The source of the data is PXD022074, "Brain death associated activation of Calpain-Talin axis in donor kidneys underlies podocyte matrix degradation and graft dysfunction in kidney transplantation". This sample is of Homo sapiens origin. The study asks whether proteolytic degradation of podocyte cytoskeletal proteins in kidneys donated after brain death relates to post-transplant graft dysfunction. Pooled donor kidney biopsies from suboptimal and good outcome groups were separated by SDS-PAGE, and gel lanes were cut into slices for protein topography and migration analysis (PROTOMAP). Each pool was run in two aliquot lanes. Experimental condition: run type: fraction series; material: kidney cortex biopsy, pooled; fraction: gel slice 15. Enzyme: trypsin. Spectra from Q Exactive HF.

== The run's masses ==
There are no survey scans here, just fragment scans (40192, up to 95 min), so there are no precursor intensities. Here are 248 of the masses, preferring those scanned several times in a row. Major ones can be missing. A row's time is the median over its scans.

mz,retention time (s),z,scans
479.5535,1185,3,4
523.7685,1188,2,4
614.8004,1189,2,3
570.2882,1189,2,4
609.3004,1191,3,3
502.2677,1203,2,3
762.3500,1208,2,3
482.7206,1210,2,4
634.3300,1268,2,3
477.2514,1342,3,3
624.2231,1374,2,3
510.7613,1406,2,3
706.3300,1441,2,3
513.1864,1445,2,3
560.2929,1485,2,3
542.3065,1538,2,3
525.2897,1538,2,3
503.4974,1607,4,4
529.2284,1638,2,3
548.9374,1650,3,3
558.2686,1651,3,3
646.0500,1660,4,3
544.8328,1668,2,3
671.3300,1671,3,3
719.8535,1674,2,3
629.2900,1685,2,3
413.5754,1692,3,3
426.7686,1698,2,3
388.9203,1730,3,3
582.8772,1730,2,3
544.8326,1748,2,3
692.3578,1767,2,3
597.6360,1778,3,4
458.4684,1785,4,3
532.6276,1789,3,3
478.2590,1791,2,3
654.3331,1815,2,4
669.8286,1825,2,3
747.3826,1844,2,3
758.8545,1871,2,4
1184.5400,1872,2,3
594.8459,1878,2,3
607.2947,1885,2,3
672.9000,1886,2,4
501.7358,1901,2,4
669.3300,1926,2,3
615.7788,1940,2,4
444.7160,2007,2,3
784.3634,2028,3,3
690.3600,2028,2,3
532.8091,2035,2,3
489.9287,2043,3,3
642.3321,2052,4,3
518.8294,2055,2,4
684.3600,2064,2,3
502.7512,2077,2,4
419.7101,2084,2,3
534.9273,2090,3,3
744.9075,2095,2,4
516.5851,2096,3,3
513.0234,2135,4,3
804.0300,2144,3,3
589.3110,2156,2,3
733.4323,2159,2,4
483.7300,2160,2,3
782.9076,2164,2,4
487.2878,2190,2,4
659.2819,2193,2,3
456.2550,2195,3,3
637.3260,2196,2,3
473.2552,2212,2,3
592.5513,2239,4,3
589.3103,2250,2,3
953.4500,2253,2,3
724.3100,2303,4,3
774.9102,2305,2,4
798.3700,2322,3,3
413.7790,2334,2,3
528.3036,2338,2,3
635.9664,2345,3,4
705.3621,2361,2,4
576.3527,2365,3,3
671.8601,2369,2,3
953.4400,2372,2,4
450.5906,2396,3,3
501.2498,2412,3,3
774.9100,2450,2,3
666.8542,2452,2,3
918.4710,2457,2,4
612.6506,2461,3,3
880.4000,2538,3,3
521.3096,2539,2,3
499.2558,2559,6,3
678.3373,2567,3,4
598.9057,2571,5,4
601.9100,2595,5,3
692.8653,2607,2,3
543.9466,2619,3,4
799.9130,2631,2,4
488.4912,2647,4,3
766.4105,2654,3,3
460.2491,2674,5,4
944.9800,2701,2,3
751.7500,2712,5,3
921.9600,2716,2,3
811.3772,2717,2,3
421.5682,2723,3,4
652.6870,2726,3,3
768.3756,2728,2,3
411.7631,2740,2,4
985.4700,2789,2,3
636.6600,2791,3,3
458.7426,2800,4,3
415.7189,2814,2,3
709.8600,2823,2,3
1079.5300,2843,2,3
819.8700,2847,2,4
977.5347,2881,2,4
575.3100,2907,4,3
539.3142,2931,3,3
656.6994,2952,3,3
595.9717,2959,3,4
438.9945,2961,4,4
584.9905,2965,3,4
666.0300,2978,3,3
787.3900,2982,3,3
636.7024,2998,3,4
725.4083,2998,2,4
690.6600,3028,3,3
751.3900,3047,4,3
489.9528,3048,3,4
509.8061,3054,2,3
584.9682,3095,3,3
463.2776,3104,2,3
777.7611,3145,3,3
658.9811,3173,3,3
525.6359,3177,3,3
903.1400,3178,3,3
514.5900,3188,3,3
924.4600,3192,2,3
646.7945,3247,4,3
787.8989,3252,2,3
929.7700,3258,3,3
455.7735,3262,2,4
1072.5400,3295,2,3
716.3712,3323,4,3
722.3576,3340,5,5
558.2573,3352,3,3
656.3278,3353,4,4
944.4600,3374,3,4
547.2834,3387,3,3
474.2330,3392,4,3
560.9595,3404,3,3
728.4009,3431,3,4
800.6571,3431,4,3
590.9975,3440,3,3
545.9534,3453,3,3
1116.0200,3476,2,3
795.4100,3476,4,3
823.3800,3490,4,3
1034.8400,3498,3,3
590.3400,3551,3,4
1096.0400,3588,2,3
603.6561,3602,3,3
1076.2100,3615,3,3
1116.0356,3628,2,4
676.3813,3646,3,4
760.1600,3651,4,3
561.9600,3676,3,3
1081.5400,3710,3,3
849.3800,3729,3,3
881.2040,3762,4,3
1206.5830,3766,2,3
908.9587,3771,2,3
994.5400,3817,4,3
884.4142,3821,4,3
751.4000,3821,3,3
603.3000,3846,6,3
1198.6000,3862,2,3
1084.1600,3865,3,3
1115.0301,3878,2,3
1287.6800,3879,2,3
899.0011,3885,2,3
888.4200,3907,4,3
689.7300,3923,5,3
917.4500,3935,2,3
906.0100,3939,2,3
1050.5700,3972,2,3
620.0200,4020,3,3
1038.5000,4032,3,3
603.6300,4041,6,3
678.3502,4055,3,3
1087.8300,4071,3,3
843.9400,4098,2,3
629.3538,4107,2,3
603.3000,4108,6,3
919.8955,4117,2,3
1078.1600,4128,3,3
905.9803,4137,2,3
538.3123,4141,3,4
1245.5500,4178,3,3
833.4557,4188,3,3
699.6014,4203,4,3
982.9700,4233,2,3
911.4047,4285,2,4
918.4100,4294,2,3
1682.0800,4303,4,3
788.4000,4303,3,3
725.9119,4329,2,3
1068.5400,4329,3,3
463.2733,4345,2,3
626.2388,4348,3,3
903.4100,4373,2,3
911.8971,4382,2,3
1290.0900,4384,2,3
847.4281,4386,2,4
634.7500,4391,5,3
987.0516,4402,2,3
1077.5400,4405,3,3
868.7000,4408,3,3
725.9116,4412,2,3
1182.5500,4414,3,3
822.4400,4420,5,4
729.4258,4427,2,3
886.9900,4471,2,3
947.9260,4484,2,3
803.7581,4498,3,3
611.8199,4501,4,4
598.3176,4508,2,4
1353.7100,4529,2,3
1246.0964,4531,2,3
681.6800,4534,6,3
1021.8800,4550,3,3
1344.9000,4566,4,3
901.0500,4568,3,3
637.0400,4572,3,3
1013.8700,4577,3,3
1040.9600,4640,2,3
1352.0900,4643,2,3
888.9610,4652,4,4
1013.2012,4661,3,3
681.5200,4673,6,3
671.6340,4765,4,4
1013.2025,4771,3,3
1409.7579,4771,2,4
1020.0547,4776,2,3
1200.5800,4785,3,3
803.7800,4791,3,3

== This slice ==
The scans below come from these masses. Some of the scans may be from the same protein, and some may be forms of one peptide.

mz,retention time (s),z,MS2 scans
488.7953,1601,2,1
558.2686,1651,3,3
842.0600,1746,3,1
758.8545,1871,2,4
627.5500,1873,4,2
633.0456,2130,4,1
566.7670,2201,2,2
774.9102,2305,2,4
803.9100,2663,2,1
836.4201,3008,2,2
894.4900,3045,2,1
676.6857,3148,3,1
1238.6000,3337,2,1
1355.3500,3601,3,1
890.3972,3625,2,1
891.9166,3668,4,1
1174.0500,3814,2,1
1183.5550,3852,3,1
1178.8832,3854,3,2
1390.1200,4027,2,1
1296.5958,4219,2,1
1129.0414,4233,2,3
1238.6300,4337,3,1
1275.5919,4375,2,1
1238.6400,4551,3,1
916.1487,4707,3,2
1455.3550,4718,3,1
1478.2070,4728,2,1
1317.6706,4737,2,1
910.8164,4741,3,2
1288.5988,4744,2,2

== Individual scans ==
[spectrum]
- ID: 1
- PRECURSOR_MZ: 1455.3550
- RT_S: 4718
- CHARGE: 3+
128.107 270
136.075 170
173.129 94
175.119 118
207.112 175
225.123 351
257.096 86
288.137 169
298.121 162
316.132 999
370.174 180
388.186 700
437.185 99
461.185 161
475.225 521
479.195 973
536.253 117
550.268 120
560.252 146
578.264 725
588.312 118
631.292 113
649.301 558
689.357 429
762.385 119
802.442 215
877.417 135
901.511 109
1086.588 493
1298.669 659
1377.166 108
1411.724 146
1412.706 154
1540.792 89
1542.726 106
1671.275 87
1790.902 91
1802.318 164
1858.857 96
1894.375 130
Proposed peptide: [+42.0106]-LC[+57.0215]YVALDFEQEMATAASSSSLEKSYELPDGQVITIGNER
Posterior probability: 40%
From: Actin, cytoplasmic 1 (ACTB, P60709) (or a close relative), if the peptide is right
Explained peaks:
m/z 175.119: y1
m/z 475.225: y4
m/z 588.312: y5
m/z 689.357: y6
m/z 802.442: y7
m/z 901.511: y8
m/z 1086.588: y10
m/z 1298.669: y12
m/z 1540.792: y14
m/z 1790.902: y16
m/z 316.132: b2
m/z 479.195: b3
m/z 578.264: b4
m/z 649.301: b5
m/z 762.385: b6
m/z 877.417: b7
m/z 298.121: b2-H2O
m/z 461.185: b3-H2O
m/z 560.252: b4-H2O
m/z 631.292: b5-H2O
m/z 128.107: a1
m/z 288.137: a2
m/z 550.268: a4
m/z 136.075: Imm-Y

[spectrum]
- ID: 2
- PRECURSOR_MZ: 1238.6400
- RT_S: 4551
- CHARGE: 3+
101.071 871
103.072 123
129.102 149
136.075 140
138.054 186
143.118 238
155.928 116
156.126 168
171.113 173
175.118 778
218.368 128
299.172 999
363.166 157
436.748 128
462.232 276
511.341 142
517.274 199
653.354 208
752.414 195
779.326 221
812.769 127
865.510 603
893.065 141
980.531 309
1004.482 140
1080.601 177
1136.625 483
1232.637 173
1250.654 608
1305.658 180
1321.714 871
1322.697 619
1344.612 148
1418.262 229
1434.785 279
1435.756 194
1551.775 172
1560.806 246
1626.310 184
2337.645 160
Proposed peptide: VAQYMADVLEDSKDKVQENLLANGVDLVTYITR isolated at M+3
Posterior probability: 70%
Not ruled out: VAQYMADVLEDSKDKVQEN[+0.9840]LLANGVDLVTYITR isolated at M+2 [10%]
A deamidated peptide is hard to tell from a heavier isotope of the unmodified one.
From: V-type proton ATPase subunit C 1 (ATP6V1C1, P21283)
Explained peaks (first sequence):
m/z 175.118: y1
m/z 653.354: y5
m/z 752.414: y6
m/z 865.510: y7
m/z 980.531: y8
m/z 1136.625: y10
m/z 1250.654: y11
m/z 1321.714: y12
m/z 1434.785: y13
m/z 171.113: b2
m/z 299.172: b3
m/z 462.232: b4
m/z 779.326: b7
m/z 1232.637: y11-H2O
m/z 143.118: a2
m/z 363.166: int. AQY
m/z 101.071: Imm-Q
m/z 136.075: Imm-Y

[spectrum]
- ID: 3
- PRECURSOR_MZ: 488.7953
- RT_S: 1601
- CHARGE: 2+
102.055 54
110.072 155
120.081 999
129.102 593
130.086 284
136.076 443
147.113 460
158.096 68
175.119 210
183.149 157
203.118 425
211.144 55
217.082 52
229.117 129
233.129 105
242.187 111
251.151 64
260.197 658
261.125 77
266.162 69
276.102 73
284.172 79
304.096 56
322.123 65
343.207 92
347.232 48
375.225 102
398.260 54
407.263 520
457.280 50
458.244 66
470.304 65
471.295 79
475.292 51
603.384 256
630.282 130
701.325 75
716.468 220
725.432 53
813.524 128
Proposed peptide: YPIKQSLK
Posterior probability: 99%
From: V-type proton ATPase subunit C 1 (ATP6V1C1, P21283)
Explained peaks:
m/z 147.113: y1
m/z 260.197: y2
m/z 347.232: y3
m/z 475.292: y4
m/z 603.384: y5
m/z 716.468: y6
m/z 813.524: y7
m/z 407.263: y7(2+)
m/z 261.125: b2
m/z 129.102: y1-H2O
m/z 130.086: y1-NH3
m/z 242.187: y2-H2O
m/z 457.280: y4-H2O
m/z 398.260: y7-H2O(2+)
m/z 233.129: a2
m/z 183.149: int. PI-CO
m/z 211.144: int. PI
m/z 136.076: Imm-Y

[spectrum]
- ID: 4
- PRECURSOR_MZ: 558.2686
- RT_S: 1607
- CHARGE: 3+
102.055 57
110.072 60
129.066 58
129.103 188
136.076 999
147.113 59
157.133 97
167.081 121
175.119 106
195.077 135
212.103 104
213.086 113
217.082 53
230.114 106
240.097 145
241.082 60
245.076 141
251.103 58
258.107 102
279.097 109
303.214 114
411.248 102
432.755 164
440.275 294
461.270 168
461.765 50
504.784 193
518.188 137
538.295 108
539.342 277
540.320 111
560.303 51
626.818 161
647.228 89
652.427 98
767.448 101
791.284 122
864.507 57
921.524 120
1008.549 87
Proposed peptide: QEYDESGPS[+27.9949]IVHRK
Posterior probability: 90%
From: Actin, cytoplasmic 1 (ACTB, P60709) (or a close relative)
Explained peaks:
m/z 147.113: y1
m/z 303.214: y2
m/z 440.275: y3
m/z 539.342: y4
m/z 652.427: y5
m/z 767.448: y6
m/z 864.507: y7
m/z 432.755: y7(2+)
m/z 921.524: y8
m/z 461.270: y8(2+)
m/z 1008.549: y9
m/z 504.784: y9(2+)
m/z 626.818: y11(2+)
m/z 258.107: b2
m/z 129.103: y1-H2O
m/z 560.303: y10-H2O(2+)
m/z 240.097: b2-H2O
m/z 241.082: b2-NH3
m/z 518.188: b4-H2O
m/z 647.228: b5-H2O
m/z 791.284: b7-H2O
m/z 230.114: a2
m/z 195.077: int. PS[+27.9949]-H2O
m/z 213.086: int. PS[+27.9949]
m/z 217.082: int. ES
m/z 245.076: int. DE
m/z 251.103: int. YD-CO
m/z 279.097: int. YD
m/z 102.055: Imm-E
m/z 110.072: Imm-H
m/z 136.076: Imm-Y

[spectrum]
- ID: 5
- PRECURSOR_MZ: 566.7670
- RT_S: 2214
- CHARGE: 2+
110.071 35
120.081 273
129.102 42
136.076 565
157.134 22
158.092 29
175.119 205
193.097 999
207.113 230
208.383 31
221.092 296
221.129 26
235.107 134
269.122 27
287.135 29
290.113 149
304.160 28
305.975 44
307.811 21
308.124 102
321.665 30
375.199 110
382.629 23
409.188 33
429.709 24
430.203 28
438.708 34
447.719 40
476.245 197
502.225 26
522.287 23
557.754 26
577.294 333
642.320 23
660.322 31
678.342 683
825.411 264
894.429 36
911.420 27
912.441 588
Proposed peptide: GYSFTTTAER
Posterior probability: 99%
From: Actin, cytoplasmic 1 (ACTB, P60709) (or a close relative)
Explained peaks:
m/z 175.119: y1
m/z 304.160: y2
m/z 375.199: y3
m/z 476.245: y4
m/z 577.294: y5
m/z 678.342: y6
m/z 825.411: y7
m/z 912.441: y8
m/z 221.092: b2
m/z 308.124: b3
m/z 158.092: y1-NH3
m/z 287.135: y2-NH3
m/z 894.429: y8-H2O
m/z 447.719: y8-H2O(2+)
m/z 290.113: b3-H2O
m/z 193.097: a2
m/z 207.113: int. SF-CO
m/z 235.107: int. SF
m/z 120.081: Imm-F
m/z 136.076: Imm-Y

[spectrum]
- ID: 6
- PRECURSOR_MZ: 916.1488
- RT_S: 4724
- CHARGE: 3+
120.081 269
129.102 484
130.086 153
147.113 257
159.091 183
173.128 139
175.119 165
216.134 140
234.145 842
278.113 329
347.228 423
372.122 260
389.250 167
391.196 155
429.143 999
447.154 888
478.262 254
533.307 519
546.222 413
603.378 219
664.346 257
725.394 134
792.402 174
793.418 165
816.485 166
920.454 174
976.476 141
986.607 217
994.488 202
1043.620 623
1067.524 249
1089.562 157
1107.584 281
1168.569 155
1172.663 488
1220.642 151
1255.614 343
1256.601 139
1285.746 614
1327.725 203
Proposed peptide: KYSVW[+15.9949]IGGSILASLSTFQQMWISK
Posterior probability: 70%
From: Actin, cytoplasmic 1 (ACTB, P60709) (or a close relative), if the peptide is right
Explained peaks:
m/z 147.113: y1
m/z 234.145: y2
m/z 347.228: y3
m/z 533.307: y4
m/z 664.346: y5
m/z 792.402: y6
m/z 920.454: y7
m/z 1067.524: y8
m/z 1168.569: y9
m/z 1255.614: y10
m/z 478.262: b4
m/z 793.418: b6
m/z 994.488: b9
m/z 1107.584: b10
m/z 1220.642: b11
m/z 129.102: y1-H2O
m/z 130.086: y1-NH3
m/z 216.134: y2-H2O
m/z 976.476: b9-H2O
m/z 1089.562: b10-H2O
m/z 120.081: Imm-F
m/z 159.091: Imm-W

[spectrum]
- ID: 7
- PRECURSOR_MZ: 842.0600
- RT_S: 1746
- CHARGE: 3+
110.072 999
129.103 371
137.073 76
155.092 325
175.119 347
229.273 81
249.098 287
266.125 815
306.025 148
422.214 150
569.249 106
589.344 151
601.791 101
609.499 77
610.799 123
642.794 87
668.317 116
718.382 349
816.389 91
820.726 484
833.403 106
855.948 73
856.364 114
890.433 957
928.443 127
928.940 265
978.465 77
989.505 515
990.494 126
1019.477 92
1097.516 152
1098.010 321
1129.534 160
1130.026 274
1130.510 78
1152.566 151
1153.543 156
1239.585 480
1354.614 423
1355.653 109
Proposed peptide: HQGVM[+15.9949]VGMGQKDSYVGDEAQSKR isolated at M+1
Posterior probability: 85%
From: Actin, cytoplasmic 1 (ACTB, P60709) (or a close relative)
Explained peaks:
m/z 175.119: y1
m/z 589.344: y5
m/z 718.382: y6
m/z 833.403: y7
m/z 890.433: y8
m/z 989.505: y9
m/z 1152.566: y10
m/z 1239.585: y11
m/z 1354.614: y12
m/z 928.443: y17(2+)
m/z 1129.534: y21(2+)
m/z 266.125: b2
m/z 422.214: b4
m/z 569.249: b5
m/z 668.317: b6
m/z 856.364: b8
m/z 642.794: b12(2+)
m/z 816.389: y7-NH3
m/z 249.098: b2-NH3
m/z 110.072: Imm-H
m/z 928.940: y17(2+) M+1

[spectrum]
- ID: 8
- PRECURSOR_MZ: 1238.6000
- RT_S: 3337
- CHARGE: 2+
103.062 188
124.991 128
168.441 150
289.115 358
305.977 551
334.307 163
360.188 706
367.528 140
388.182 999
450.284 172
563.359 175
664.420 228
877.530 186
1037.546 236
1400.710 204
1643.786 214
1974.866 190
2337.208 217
Proposed peptide: SSNVLSEDQDSYLC[+57.0215]NVTLFRK isolated at M+1
Posterior probability: 90%
From: V-type proton ATPase subunit C 1 (ATP6V1C1, P21283)
Explained peaks:
m/z 450.284: y3
m/z 563.359: y4
m/z 664.420: y5
m/z 877.530: y7
m/z 1037.546: y8
m/z 1400.710: y11
m/z 289.115: b3
m/z 388.182: b4
m/z 360.188: a4

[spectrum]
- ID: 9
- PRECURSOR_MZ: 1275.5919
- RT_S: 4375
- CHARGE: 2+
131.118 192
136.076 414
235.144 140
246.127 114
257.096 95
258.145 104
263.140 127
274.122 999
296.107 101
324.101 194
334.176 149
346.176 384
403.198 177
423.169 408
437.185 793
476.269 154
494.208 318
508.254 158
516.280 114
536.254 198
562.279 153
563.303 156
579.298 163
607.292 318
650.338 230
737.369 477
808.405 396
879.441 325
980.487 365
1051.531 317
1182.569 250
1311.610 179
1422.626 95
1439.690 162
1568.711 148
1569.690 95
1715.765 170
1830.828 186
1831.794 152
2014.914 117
Proposed peptide: LC[+57.0215]YVALDFEQEMATAASSSSLEK
Posterior probability: 99%
From: Actin, cytoplasmic 1 (ACTB, P60709) (or a close relative)
Explained peaks:
m/z 476.269: y4
m/z 563.303: y5
m/z 650.338: y6
m/z 737.369: y7
m/z 808.405: y8
m/z 879.441: y9
m/z 980.487: y10
m/z 1051.531: y11
m/z 1182.569: y12
m/z 1311.610: y13
m/z 1568.711: y15
m/z 1715.765: y16
m/z 1830.828: y17
m/z 2014.914: y19
m/z 274.122: b2
m/z 437.185: b3
m/z 536.254: b4
m/z 607.292: b5
m/z 258.145: y2-H2O
m/z 1422.626: y14-NH3
m/z 246.127: a2
m/z 579.298: a5
m/z 235.144: int. YV-CO
m/z 263.140: int. YV
m/z 296.107: int. C[+57.0215]Y-CO
m/z 324.101: int. C[+57.0215]Y
m/z 334.176: int. YVA
m/z 423.169: int. C[+57.0215]YV
m/z 494.208: int. C[+57.0215]YVA
m/z 136.076: Imm-Y

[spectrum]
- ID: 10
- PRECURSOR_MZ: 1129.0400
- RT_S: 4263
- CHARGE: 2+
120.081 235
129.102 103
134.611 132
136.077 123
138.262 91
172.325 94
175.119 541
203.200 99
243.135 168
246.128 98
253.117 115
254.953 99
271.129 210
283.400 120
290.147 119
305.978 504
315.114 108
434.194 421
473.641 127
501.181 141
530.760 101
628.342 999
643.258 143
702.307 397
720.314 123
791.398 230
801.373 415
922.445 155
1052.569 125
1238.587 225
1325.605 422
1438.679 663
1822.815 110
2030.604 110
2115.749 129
Proposed peptide: [+42.0106]-DLYANTVLSGGTTMYPGIADR
Posterior probability: 85%
From: Actin, cytoplasmic 1 (ACTB, P60709) (or a close relative)
Explained peaks:
m/z 175.119: y1
m/z 290.147: y2
m/z 628.342: y6
m/z 791.398: y7
m/z 922.445: y8
m/z 1238.587: y12
m/z 1325.605: y13
m/z 1438.679: y14
m/z 271.129: b2
m/z 434.194: b3
m/z 720.314: b6
m/z 253.117: b2-H2O
m/z 702.307: b6-H2O
m/z 801.373: b7-H2O
m/z 243.135: a2
m/z 136.077: Imm-Y

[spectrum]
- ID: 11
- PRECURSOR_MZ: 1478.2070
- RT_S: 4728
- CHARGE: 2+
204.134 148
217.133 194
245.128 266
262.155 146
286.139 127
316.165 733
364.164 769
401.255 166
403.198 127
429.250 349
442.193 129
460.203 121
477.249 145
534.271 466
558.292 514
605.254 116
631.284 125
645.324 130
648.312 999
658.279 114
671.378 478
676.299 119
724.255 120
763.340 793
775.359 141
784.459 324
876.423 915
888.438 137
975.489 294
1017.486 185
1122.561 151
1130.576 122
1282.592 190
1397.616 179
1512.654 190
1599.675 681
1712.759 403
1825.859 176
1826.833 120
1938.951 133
Proposed peptide: VADSSPFALELLISDDC[+57.0215]FVLDNGLC[+57.0215]GK
Posterior probability: 99%
From: Macrophage-capping protein (CAPG, P40121)
Explained peaks:
m/z 204.134: y2
m/z 364.164: y3
m/z 477.249: y4
m/z 534.271: y5
m/z 648.312: y6
m/z 763.340: y7
m/z 876.423: y8
m/z 975.489: y9
m/z 1122.561: y10
m/z 1282.592: y11
m/z 1397.616: y12
m/z 1512.654: y13
m/z 1599.675: y14
m/z 1712.759: y15
m/z 1825.859: y16
m/z 286.139: b3
m/z 460.203: b5
m/z 775.359: b8
m/z 888.438: b9
m/z 1017.486: b10
m/z 1130.576: b11
m/z 631.284: y6-NH3
m/z 442.193: b5-H2O
m/z 217.133: int. PF-CO
m/z 245.128: int. PF
m/z 316.165: int. PFA
m/z 403.198: int. SPFA
m/z 429.250: int. PFAL
m/z 558.292: int. PFALE
m/z 671.378: int. PFALEL

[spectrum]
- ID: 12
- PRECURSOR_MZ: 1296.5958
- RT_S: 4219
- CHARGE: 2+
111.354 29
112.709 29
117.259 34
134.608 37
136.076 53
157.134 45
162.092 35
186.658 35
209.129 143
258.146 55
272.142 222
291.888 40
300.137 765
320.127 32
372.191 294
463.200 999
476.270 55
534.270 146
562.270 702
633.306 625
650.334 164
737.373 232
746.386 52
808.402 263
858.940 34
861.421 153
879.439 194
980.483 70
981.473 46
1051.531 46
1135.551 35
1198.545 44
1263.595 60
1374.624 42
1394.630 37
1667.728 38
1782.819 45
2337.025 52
Against scan 9, this peptide measures about 42.01 Da heavier. Shared peaks include that scan's y4, y6, y7, y8, y9, y10 and y11.
Proposed peptide: [+26.0157]-LC[+57.0215]YVALDFEQEM[+15.9949]ATAASSSSLEK
Posterior probability: 90%
From: Actin, cytoplasmic 1 (ACTB, P60709) (or a close relative)
Explained peaks:
m/z 476.270: y4
m/z 650.334: y6
m/z 737.373: y7
m/z 808.402: y8
m/z 879.439: y9
m/z 980.483: y10
m/z 1051.531: y11
m/z 300.137: b2
m/z 463.200: b3
m/z 562.270: b4
m/z 633.306: b5
m/z 746.386: b6
m/z 861.421: b7
m/z 1394.630: b11
m/z 258.146: y2-H2O
m/z 272.142: a2
m/z 534.270: a4
m/z 320.127: int. M[+15.9949]AT
m/z 136.076: Imm-Y

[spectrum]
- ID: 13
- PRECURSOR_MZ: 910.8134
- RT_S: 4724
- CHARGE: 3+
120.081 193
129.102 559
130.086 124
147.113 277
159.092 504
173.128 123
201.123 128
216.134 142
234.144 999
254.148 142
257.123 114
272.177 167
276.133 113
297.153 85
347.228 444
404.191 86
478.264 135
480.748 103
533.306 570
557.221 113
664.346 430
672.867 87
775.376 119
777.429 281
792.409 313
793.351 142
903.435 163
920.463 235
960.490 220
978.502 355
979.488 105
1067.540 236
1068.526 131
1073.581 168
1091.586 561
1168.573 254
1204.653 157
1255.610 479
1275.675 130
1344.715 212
Proposed peptide: KYSVWIGGSILASLSTFQQMWISK
Posterior probability: 99%
From: Actin, cytoplasmic 1 (ACTB, P60709) (or a close relative)
Explained peaks:
m/z 147.113: y1
m/z 234.144: y2
m/z 347.228: y3
m/z 533.306: y4
m/z 792.409: y6
m/z 920.463: y7
m/z 1067.540: y8
m/z 1168.573: y9
m/z 1255.610: y10
m/z 478.264: b4
m/z 664.346: b5
m/z 777.429: b6
m/z 978.502: b9
m/z 1091.586: b10
m/z 129.102: y1-H2O
m/z 130.086: y1-NH3
m/z 216.134: y2-H2O
m/z 775.376: y6-NH3
m/z 903.435: y7-NH3
m/z 960.490: b9-H2O
m/z 480.748: b9-H2O(2+)
m/z 1073.581: b10-H2O
m/z 672.867: b13-H2O(2+)
m/z 173.128: int. SI-CO
m/z 201.123: int. SI
m/z 257.123: int. QQ
m/z 276.133: int. FQ
m/z 404.191: int. FQQ
m/z 120.081: Imm-F
m/z 159.092: Imm-W

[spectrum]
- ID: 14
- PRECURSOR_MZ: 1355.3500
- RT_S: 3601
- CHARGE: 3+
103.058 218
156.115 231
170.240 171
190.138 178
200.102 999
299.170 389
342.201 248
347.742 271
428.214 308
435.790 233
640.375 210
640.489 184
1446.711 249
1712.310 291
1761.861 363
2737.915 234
Proposed peptide: AQVEIVTDGEEPAEMIQVLGPKPALKEGNPEEDLTADK isolated at M+3
Posterior probability: 55%
From: Macrophage-capping protein (CAPG, P40121), if the peptide is right
Explained peaks:
m/z 200.102: b2
m/z 299.170: b3
m/z 428.214: b4
m/z 640.375: b6
m/z 342.201: int. VEI

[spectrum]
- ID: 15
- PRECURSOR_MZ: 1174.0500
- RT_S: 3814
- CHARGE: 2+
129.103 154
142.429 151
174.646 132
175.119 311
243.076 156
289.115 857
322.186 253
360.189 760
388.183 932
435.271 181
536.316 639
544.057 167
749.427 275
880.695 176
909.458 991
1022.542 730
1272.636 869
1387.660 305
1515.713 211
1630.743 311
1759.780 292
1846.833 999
Proposed peptide: SSNVLSEDQDSYLC[+57.0215]NVTLFR
Posterior probability: 99%
From: V-type proton ATPase subunit C 1 (ATP6V1C1, P21283)
Explained peaks:
m/z 175.119: y1
m/z 322.186: y2
m/z 435.271: y3
m/z 536.316: y4
m/z 749.427: y6
m/z 909.458: y7
m/z 1022.542: y8
m/z 1272.636: y10
m/z 1387.660: y11
m/z 1515.713: y12
m/z 1630.743: y13
m/z 1759.780: y14
m/z 1846.833: y15
m/z 289.115: b3
m/z 388.183: b4
m/z 360.189: a4

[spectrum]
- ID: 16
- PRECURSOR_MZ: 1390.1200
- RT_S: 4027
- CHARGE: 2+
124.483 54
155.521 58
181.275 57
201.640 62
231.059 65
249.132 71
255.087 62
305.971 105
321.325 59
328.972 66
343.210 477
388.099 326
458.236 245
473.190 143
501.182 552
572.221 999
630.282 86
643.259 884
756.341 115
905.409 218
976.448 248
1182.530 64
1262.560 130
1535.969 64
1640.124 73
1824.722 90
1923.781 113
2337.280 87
Proposed peptide: [+42.0106]-DDDIAALVVDNGSGMC[+57.0215]KAGFAGDDAPR
Posterior probability: 90%
From: Actin, cytoplasmic 1 (ACTB, P60709)
Explained peaks:
m/z 343.210: y3
m/z 458.236: y4
m/z 630.282: y6
m/z 905.409: y9
m/z 976.448: y10
m/z 388.099: b3
m/z 501.182: b4
m/z 572.221: b5
m/z 643.259: b6
m/z 756.341: b7
m/z 473.190: a4
m/z 231.059: int. DD

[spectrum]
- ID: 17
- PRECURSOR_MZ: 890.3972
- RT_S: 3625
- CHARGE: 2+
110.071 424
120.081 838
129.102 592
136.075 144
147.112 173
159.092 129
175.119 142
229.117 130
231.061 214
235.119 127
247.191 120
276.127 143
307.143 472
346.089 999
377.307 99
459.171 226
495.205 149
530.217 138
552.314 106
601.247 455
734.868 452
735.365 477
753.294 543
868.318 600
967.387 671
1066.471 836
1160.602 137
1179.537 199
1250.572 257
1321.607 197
Proposed peptide: DDDIAALVVDNGSGMC[+57.0215]K
Posterior probability: 99%
From: Actin, cytoplasmic 1 (ACTB, P60709)
Explained peaks:
m/z 147.112: y1
m/z 307.143: y2
m/z 495.205: y4
m/z 753.294: y7
m/z 868.318: y8
m/z 967.387: y9
m/z 1066.471: y10
m/z 1179.537: y11
m/z 1250.572: y12
m/z 1321.607: y13
m/z 231.061: b2
m/z 346.089: b3
m/z 459.171: b4
m/z 530.217: b5
m/z 601.247: b6
m/z 129.102: y1-H2O
m/z 229.117: int. DI

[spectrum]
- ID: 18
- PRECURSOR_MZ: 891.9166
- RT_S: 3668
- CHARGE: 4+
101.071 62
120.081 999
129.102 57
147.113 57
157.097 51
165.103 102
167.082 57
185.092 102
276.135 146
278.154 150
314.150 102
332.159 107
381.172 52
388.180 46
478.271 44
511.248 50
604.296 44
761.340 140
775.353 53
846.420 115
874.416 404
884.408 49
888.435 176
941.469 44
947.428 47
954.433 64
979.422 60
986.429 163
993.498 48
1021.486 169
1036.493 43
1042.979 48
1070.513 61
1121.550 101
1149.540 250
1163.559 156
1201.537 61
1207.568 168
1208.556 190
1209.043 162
Proposed peptide: FRC[+57.0215]PEALFQPSFLGM[+15.9949]E[+14.0157]SC[+57.0215]GIHETTFNSIMK
Posterior probability: 35%
From: Actin, cytoplasmic 1 (ACTB, P60709) (or a close relative), if the peptide is right
Explained peaks:
m/z 147.113: y1
m/z 278.154: y2
m/z 478.271: y4
m/z 941.469: y8
m/z 1070.513: y9
m/z 1207.568: y10
m/z 604.296: y10(2+)
m/z 884.408: y15(2+)
m/z 986.429: y17(2+)
m/z 1042.979: y18(2+)
m/z 1208.556: y21(2+)
m/z 761.340: b6
m/z 381.172: b6(2+)
m/z 874.416: b7
m/z 1021.486: b8
m/z 511.248: b8(2+)
m/z 1149.540: b9
m/z 129.102: y1-H2O
m/z 954.433: y17-CH4SO(2+)
m/z 846.420: a7
m/z 993.498: a8
m/z 1121.550: a9
m/z 157.097: int. PS-CO
m/z 167.082: int. PS-H2O
m/z 185.092: int. PS
m/z 276.135: int. FQ
m/z 314.150: int. PSF-H2O
m/z 332.159: int. PSF
m/z 101.071: Imm-Q
m/z 120.081: Imm-F

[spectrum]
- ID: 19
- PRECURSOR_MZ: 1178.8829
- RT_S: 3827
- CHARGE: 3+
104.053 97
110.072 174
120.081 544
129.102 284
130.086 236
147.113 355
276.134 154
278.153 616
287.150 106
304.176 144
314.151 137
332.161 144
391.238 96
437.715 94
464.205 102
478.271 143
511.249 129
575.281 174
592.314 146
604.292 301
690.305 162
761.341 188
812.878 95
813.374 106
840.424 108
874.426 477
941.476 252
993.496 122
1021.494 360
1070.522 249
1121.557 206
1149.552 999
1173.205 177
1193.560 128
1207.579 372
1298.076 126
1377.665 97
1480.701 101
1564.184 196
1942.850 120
Proposed peptide: FRC[+57.0215]PEALFQPSFLGMESC[+57.0215]GIHETTFNSIMK
Posterior probability: 99%
From: Actin, cytoplasmic 1 (ACTB, P60709) (or a close relative)
Explained peaks:
m/z 147.113: y1
m/z 278.153: y2
m/z 391.238: y3
m/z 478.271: y4
m/z 592.314: y5
m/z 840.424: y7
m/z 941.476: y8
m/z 1070.522: y9
m/z 1207.579: y10
m/z 604.292: y10(2+)
m/z 812.878: y14(2+)
m/z 1193.560: y21(2+)
m/z 304.176: b2
m/z 464.205: b3
m/z 690.305: b5
m/z 761.341: b6
m/z 874.426: b7
m/z 437.715: b7(2+)
m/z 1021.494: b8
m/z 511.249: b8(2+)
m/z 1149.552: b9
m/z 575.281: b9(2+)
m/z 1480.701: b12
m/z 129.102: y1-H2O
m/z 130.086: y1-NH3
m/z 287.150: b2-NH3
m/z 1564.184: b27-NH3(2+)
m/z 993.496: a8
m/z 1121.557: a9
m/z 1173.205: precursor-NH3(3+)
m/z 276.134: int. FQ
m/z 314.151: int. PSF-H2O
m/z 332.161: int. PSF
m/z 104.053: Imm-M
m/z 110.072: Imm-H
m/z 120.081: Imm-F
m/z 813.374: y14(2+) M+1

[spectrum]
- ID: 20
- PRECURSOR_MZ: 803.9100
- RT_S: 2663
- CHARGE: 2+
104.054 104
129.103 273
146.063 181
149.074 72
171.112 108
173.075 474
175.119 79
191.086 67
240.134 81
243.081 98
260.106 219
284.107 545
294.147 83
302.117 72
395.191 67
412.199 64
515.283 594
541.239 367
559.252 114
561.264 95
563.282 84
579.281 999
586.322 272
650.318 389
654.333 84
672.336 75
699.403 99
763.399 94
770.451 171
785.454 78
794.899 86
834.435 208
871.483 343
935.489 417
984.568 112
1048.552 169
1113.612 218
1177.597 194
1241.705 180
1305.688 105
Proposed peptide: [+42.0106]-MQKEITALAPSTM[+15.9949]K
Posterior probability: 60%
Not ruled out: MQK[+42.0106]EITALAPSTM[+15.9949]K [20%]
Too few site-determining ions to place the modification firmly.
From: Actin, cytoplasmic 1 (ACTB, P60709) (or a close relative), if the peptide is right
Explained peaks (first sequence):
m/z 294.147: y2
m/z 395.191: y3
m/z 579.281: y5
m/z 650.318: y6
m/z 763.399: y7
m/z 834.435: y8
m/z 935.489: y9
m/z 1048.552: y10
m/z 1177.597: y11
m/z 1305.688: y12
m/z 302.117: b2
m/z 559.252: b4
m/z 672.336: b5
m/z 129.103: y1-H2O
m/z 515.283: y5-CH4SO
m/z 561.264: y5-H2O
m/z 586.322: y6-CH4SO
m/z 699.403: y7-CH4SO
m/z 871.483: y9-CH4SO
m/z 984.568: y10-CH4SO
m/z 1113.612: y11-CH4SO
m/z 1241.705: y12-CH4SO
m/z 284.107: b2-H2O
m/z 412.199: b3-H2O
m/z 541.239: b4-H2O
m/z 654.333: b5-H2O
m/z 146.063: a1
m/z 794.899: precursor-H2O(2+)
m/z 104.054: Imm-M

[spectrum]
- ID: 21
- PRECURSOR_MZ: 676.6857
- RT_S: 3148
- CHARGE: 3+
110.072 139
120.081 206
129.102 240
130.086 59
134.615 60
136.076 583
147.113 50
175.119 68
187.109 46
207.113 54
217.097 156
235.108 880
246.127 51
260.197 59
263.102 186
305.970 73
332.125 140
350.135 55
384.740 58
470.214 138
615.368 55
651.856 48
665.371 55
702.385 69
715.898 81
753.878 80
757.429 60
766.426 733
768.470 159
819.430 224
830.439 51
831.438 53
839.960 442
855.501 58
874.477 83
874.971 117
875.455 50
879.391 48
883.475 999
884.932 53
Proposed peptide: [+42.0106]-GYSFTTTAEREIVRDIK
Posterior probability: 35%
From: Actin, cytoplasmic 1 (ACTB, P60709) (or a close relative), if the peptide is right
Explained peaks:
m/z 147.113: y1
m/z 260.197: y2
m/z 665.371: y11(2+)
m/z 715.898: y12(2+)
m/z 766.426: y13(2+)
m/z 839.960: y14(2+)
m/z 883.475: y15(2+)
m/z 263.102: b2
m/z 350.135: b3
m/z 884.932: b15(2+)
m/z 129.102: y1-H2O
m/z 130.086: y1-NH3
m/z 855.501: y7-NH3
m/z 831.438: y14-NH3(2+)
m/z 874.477: y15-H2O(2+)
m/z 332.125: b3-H2O
m/z 235.108: a2
m/z 120.081: Imm-F
m/z 136.076: Imm-Y
m/z 874.971: y15-H2O(2+) M+1

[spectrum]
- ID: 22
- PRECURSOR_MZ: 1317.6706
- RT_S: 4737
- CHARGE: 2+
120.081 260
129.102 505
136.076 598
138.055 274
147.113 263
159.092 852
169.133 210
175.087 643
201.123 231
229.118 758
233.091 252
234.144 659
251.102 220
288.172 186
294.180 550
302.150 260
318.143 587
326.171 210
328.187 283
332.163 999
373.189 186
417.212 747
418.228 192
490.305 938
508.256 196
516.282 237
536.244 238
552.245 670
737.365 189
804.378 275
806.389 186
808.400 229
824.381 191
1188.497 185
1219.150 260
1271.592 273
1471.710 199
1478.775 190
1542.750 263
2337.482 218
Proposed peptide: YSVWIGGSILASLSTFQQM[+31.9898]WISK
Posterior probability: 25%
Not ruled out: YSVWIGGSILASLSTFQQMW[+31.9898]ISK [15%]
Too few site-determining ions to place the modification firmly.
From: Actin, cytoplasmic 1 (ACTB, P60709) (or a close relative), if the peptide is right
Explained peaks (first sequence):
m/z 147.113: y1
m/z 234.144: y2
m/z 251.102: b2
m/z 536.244: b4
m/z 129.102: y1-H2O
m/z 516.282: y4-NH3
m/z 806.389: y6-H2O
m/z 233.091: b2-H2O
m/z 332.163: b3-H2O
m/z 508.256: a4
m/z 120.081: Imm-F
m/z 136.076: Imm-Y
m/z 159.092: Imm-W

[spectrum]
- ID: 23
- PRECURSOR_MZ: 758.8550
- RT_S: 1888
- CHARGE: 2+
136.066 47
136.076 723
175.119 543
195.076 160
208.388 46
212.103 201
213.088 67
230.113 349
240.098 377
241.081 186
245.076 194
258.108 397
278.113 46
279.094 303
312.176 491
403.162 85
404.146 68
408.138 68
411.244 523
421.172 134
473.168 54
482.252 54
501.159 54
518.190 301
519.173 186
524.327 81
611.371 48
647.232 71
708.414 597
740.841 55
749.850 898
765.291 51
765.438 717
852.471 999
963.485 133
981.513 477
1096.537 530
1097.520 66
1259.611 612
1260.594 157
Against scan 4, this peptide measures about 156.09 Da lighter. Shared peaks include that scan's b2. Moved by the same mass: that scan's y6 to 611.371 (y5 here), y7 to 708.414 (y6 here), y8 to 765.438 (y7 here), y9 to 852.471 (y8 here).
Proposed peptide: QEYDESGPSIVHR
Posterior probability: 99%
From: Actin, cytoplasmic 1 (ACTB, P60709) (or a close relative)
Explained peaks:
m/z 175.119: y1
m/z 312.176: y2
m/z 411.244: y3
m/z 524.327: y4
m/z 611.371: y5
m/z 708.414: y6
m/z 765.438: y7
m/z 852.471: y8
m/z 981.513: y9
m/z 1096.537: y10
m/z 1259.611: y11
m/z 258.108: b2
m/z 421.172: b3
m/z 482.252: y9-H2O(2+)
m/z 240.098: b2-H2O
m/z 241.081: b2-NH3
m/z 403.162: b3-H2O
m/z 404.146: b3-NH3
m/z 518.190: b4-H2O
m/z 519.173: b4-NH3
m/z 647.232: b5-H2O
m/z 230.113: a2
m/z 749.850: precursor-H2O(2+)
m/z 245.076: int. DE
m/z 408.138: int. EYD
m/z 136.076: Imm-Y

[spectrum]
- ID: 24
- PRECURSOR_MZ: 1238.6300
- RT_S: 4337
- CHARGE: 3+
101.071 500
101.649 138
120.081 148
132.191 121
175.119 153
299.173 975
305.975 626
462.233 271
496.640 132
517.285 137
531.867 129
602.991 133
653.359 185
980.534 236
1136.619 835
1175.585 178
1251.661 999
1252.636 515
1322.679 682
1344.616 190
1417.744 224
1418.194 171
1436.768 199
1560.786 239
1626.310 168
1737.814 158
Proposed peptide: VAQYMADVLEDSKDKVQENLLAN[+0.9840]GVDLVTYITR isolated at M+2
Posterior probability: 90%
From: V-type proton ATPase subunit C 1 (ATP6V1C1, P21283)
Explained peaks:
m/z 175.119: y1
m/z 653.359: y5
m/z 980.534: y8
m/z 1136.619: y10
m/z 1251.661: y11
m/z 1322.679: y12
m/z 1417.744: y25(2+)
m/z 299.173: b3
m/z 462.233: b4
m/z 101.071: Imm-Q

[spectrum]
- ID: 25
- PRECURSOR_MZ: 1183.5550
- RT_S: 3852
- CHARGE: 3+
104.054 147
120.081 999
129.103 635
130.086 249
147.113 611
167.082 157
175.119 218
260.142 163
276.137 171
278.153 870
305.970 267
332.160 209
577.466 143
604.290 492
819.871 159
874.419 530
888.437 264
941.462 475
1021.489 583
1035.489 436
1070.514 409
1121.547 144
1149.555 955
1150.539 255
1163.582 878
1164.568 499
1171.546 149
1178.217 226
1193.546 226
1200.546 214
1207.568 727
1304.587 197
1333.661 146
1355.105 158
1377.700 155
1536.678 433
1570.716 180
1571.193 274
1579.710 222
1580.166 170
Proposed peptide: FRC[+57.0215]PEALFQPSFLGMESC[+71.0371]GIHETTFNSIMK
Posterior probability: 35%
From: Actin, cytoplasmic 1 (ACTB, P60709) (or a close relative), if the peptide is right
Explained peaks:
m/z 147.113: y1
m/z 278.153: y2
m/z 941.462: y8
m/z 1070.514: y9
m/z 1207.568: y10
m/z 604.290: y10(2+)
m/z 1377.700: y12
m/z 819.871: y14(2+)
m/z 1200.546: y21(2+)
m/z 874.419: b7
m/z 1021.489: b8
m/z 1149.555: b9
m/z 1333.661: b11
m/z 1171.546: b20(2+)
m/z 1304.587: b22(2+)
m/z 1355.105: b23(2+)
m/z 1579.710: b27(2+)
m/z 129.103: y1-H2O
m/z 130.086: y1-NH3
m/z 260.142: y2-H2O
m/z 1570.716: b27-H2O(2+)
m/z 1571.193: b27-NH3(2+)
m/z 1121.547: a9
m/z 332.160: int. PSF
m/z 104.054: Imm-M
m/z 120.081: Imm-F

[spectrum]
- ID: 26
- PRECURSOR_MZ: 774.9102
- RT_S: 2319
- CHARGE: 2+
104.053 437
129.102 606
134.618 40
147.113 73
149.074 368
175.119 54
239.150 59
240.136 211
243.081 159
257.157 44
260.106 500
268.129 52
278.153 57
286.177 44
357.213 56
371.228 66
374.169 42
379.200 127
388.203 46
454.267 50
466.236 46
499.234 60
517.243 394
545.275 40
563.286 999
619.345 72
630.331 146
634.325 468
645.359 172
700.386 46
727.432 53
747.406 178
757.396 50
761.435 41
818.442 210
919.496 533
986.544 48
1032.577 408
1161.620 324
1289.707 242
Proposed peptide: MQKEITALAPSTMK
Posterior probability: 99%
From: Actin, cytoplasmic 1 (ACTB, P60709) (or a close relative)
Explained peaks:
m/z 147.113: y1
m/z 278.153: y2
m/z 379.200: y3
m/z 466.236: y4
m/z 563.286: y5
m/z 634.325: y6
m/z 747.406: y7
m/z 818.442: y8
m/z 919.496: y9
m/z 1032.577: y10
m/z 1161.620: y11
m/z 1289.707: y12
m/z 645.359: y12(2+)
m/z 260.106: b2
m/z 388.203: b3
m/z 517.243: b4
m/z 630.331: b5
m/z 986.544: b9
m/z 129.102: y1-H2O
m/z 545.275: y5-H2O
m/z 700.386: y13-H2O(2+)
m/z 243.081: b2-NH3
m/z 499.234: b4-H2O
m/z 286.177: int. ITA
m/z 357.213: int. TALA
m/z 371.228: int. KEI
m/z 104.053: Imm-M

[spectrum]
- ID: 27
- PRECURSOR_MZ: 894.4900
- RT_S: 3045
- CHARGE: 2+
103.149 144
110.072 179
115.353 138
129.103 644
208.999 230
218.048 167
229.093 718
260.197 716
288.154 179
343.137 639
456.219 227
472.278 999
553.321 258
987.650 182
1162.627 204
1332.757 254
Proposed peptide: NNNLAVTSKFNIPDLK
Posterior probability: 90%
From: V-type proton ATPase subunit C 1 (ATP6V1C1, P21283)
Explained peaks:
m/z 260.197: y2
m/z 472.278: y4
m/z 1332.757: y12
m/z 229.093: b2
m/z 343.137: b3
m/z 456.219: b4
m/z 129.103: y1-H2O
m/z 288.154: int. VTS

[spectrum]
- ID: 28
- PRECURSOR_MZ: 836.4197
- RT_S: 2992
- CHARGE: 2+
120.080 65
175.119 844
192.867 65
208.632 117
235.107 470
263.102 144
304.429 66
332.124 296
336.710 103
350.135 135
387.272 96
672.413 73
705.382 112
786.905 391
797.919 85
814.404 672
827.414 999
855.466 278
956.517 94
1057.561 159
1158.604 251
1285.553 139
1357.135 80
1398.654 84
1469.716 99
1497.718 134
Proposed peptide: [+42.0106]-GYSFTTTAEREIVR
Posterior probability: 85%
From: Actin, cytoplasmic 1 (ACTB, P60709) (or a close relative)
Explained peaks:
m/z 175.119: y1
m/z 387.272: y3
m/z 672.413: y5
m/z 786.905: y13(2+)
m/z 263.102: b2
m/z 350.135: b3
m/z 1398.654: b12
m/z 1497.718: b13
m/z 855.466: y7-NH3
m/z 956.517: y8-NH3
m/z 1057.561: y9-NH3
m/z 1158.604: y10-NH3
m/z 332.124: b3-H2O
m/z 235.107: a2
m/z 827.414: precursor-H2O(2+)
m/z 120.080: Imm-F

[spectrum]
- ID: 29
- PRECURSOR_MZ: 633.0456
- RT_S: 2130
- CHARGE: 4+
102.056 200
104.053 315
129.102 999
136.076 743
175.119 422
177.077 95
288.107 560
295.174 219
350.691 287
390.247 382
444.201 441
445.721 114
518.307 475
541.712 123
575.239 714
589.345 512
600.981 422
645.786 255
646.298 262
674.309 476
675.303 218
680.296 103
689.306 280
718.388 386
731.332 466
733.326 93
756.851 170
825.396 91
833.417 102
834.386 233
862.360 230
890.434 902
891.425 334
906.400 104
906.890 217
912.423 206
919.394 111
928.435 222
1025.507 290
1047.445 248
Proposed peptide: unidentified

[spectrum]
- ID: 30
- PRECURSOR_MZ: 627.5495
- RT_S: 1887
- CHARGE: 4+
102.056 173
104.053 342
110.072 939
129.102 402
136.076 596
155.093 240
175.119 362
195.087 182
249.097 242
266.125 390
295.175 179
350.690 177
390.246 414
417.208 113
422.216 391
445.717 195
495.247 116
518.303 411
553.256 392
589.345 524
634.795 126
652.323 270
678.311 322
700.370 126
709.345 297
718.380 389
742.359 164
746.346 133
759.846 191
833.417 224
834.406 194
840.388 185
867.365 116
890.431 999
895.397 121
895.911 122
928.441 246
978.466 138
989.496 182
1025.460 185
Proposed peptide: HQGVMVGMGQKDSYVGDEAQSKR
Posterior probability: 99%
From: Actin, cytoplasmic 1 (ACTB, P60709) (or a close relative)
Explained peaks:
m/z 175.119: y1
m/z 390.246: y3
m/z 518.303: y4
m/z 589.345: y5
m/z 295.175: y5(2+)
m/z 718.380: y6
m/z 833.417: y7
m/z 417.208: y7(2+)
m/z 890.431: y8
m/z 445.717: y8(2+)
m/z 989.496: y9
m/z 495.247: y9(2+)
m/z 834.406: y15(2+)
m/z 928.441: y17(2+)
m/z 266.125: b2
m/z 422.216: b4
m/z 553.256: b5
m/z 652.323: b6
m/z 709.345: b7
m/z 840.388: b8
m/z 1025.460: b10
m/z 634.795: b12(2+)
m/z 678.311: b13(2+)
m/z 759.846: b14(2+)
m/z 895.397: b17(2+)
m/z 700.370: y6-H2O
m/z 350.690: y6-H2O(2+)
m/z 249.097: b2-NH3
m/z 102.056: Imm-E
m/z 104.053: Imm-M
m/z 110.072: Imm-H
m/z 136.076: Imm-Y

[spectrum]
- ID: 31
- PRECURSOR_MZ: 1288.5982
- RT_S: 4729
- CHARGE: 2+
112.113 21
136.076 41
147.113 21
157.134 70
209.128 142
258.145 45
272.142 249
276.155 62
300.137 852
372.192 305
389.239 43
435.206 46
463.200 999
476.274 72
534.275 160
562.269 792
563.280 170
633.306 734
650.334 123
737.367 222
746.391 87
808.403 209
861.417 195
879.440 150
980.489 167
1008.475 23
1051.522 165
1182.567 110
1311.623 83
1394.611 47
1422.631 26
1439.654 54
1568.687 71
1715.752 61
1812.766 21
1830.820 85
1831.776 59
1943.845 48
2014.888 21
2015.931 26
Against scan 12, this peptide measures about 16.00 Da lighter. Recurring here: that scan's b7, y4, y6, y7, y8, y9, y10 and y11.
Proposed peptide: [+26.0157]-LC[+57.0215]YVALDFEQEMATAASSSSLEK
Posterior probability: 90%
From: Actin, cytoplasmic 1 (ACTB, P60709) (or a close relative)
Explained peaks:
m/z 147.113: y1
m/z 276.155: y2
m/z 389.239: y3
m/z 476.274: y4
m/z 650.334: y6
m/z 737.367: y7
m/z 808.403: y8
m/z 879.440: y9
m/z 980.489: y10
m/z 1051.522: y11
m/z 1182.567: y12
m/z 1439.654: y14
m/z 1830.820: y17
m/z 300.137: b2
m/z 463.200: b3
m/z 562.269: b4
m/z 633.306: b5
m/z 746.391: b6
m/z 861.417: b7
m/z 1008.475: b8
m/z 258.145: y2-H2O
m/z 1422.631: y14-NH3
m/z 112.113: a1
m/z 272.142: a2
m/z 435.206: a3
m/z 534.275: a4
m/z 136.076: Imm-Y

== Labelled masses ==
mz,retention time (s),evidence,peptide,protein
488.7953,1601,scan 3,YPIKQSLK,ATP6V1C1
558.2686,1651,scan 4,QEYDESGPS[+27.9949]IVHRK,ACTB (or a close relative)
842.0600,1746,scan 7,HQGVM[+15.9949]VGMGQKDSYVGDEAQSKR isolated at M+1,ACTB (or a close relative)
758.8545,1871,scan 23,QEYDESGPSIVHR,ACTB (or a close relative)
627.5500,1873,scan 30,HQGVMVGMGQKDSYVGDEAQSKR,ACTB (or a close relative)
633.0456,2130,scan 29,unlabelled,-
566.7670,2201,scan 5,GYSFTTTAER,ACTB (or a close relative)
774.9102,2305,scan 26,MQKEITALAPSTMK,ACTB (or a close relative)
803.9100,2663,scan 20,[+42.0106]-MQKEITALAPSTM[+15.9949]K (uncertain),"ACTB (or a close relative), if the peptide is right"
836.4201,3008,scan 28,[+42.0106]-GYSFTTTAEREIVR,ACTB (or a close relative)
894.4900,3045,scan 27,NNNLAVTSKFNIPDLK,ATP6V1C1
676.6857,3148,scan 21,[+42.0106]-GYSFTTTAEREIVRDIK (only a guess),"ACTB (or a close relative), if the peptide is right"
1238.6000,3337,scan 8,SSNVLSEDQDSYLC[+57.0215]NVTLFRK isolated at M+1,ATP6V1C1
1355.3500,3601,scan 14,AQVEIVTDGEEPAEMIQVLGPKPALKEGNPEEDLTADK isolated at M+3 (uncertain),"CAPG, if the peptide is right"
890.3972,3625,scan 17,DDDIAALVVDNGSGMC[+57.0215]K,ACTB
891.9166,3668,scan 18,FRC[+57.0215]PEALFQPSFLGM[+15.9949]E[+14.0157]SC[+57.0215]GIHETTFNSIMK (only a guess),"ACTB (or a close relative), if the peptide is right"
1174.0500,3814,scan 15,SSNVLSEDQDSYLC[+57.0215]NVTLFR,ATP6V1C1
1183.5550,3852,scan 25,FRC[+57.0215]PEALFQPSFLGMESC[+71.0371]GIHETTFNSIMK (only a guess),"ACTB (or a close relative), if the peptide is right"
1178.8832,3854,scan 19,FRC[+57.0215]PEALFQPSFLGMESC[+57.0215]GIHETTFNSIMK,ACTB (or a close relative)
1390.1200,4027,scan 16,[+42.0106]-DDDIAALVVDNGSGMC[+57.0215]KAGFAGDDAPR,ACTB
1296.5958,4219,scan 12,[+26.0157]-LC[+57.0215]YVALDFEQEM[+15.9949]ATAASSSSLEK,ACTB (or a close relative)
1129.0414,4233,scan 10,[+42.0106]-DLYANTVLSGGTTMYPGIADR,ACTB (or a close relative)
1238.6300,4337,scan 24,VAQYMADVLEDSKDKVQENLLAN[+0.9840]GVDLVTYITR isolated at M+2,ATP6V1C1
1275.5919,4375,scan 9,LC[+57.0215]YVALDFEQEMATAASSSSLEK,ACTB (or a close relative)
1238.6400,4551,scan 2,VAQYMADVLEDSKDKVQENLLANGVDLVTYITR isolated at M+3 (uncertain),ATP6V1C1
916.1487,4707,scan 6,KYSVW[+15.9949]IGGSILASLSTFQQMWISK (uncertain),"ACTB (or a close relative), if the peptide is right"
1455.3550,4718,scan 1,[+42.0106]-LC[+57.0215]YVALDFEQEMATAASSSSLEKSYELPDGQVITIGNER (only a guess),"ACTB (or a close relative), if the peptide is right"
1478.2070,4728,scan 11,VADSSPFALELLISDDC[+57.0215]FVLDNGLC[+57.0215]GK,CAPG
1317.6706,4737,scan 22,YSVWIGGSILASLSTFQQM[+31.9898]WISK (only a guess),"ACTB (or a close relative), if the peptide is right"
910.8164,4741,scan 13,KYSVWIGGSILASLSTFQQMWISK,ACTB (or a close relative)
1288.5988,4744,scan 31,[+26.0157]-LC[+57.0215]YVALDFEQEMATAASSSSLEK,ACTB (or a close relative)

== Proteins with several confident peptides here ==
- Scans 2, 3, 8, 15, 24 and 27: 5 peptides of V-type proton ATPase subunit C 1 (ATP6V1C1, P21283). These scans cover residues 29-44, 72-104, 112-119 and 212-232 of its 382 residues.
- Scans 4, 5, 7, 9, 10, 12, 13, 16, 17, 19, 23, 26, 28, 30 and 31: 12 peptides of Actin, cytoplasmic 1 (ACTB, P60709). These scans cover residues 2-28, 40-62, 197-210, 216-238, 255-284, 292-326 and 336-373 of its 375 residues. 10 of the peptides could also come from a close relative. Scans 1, 6, 18, 20, 21, 22 and 25 may belong here too.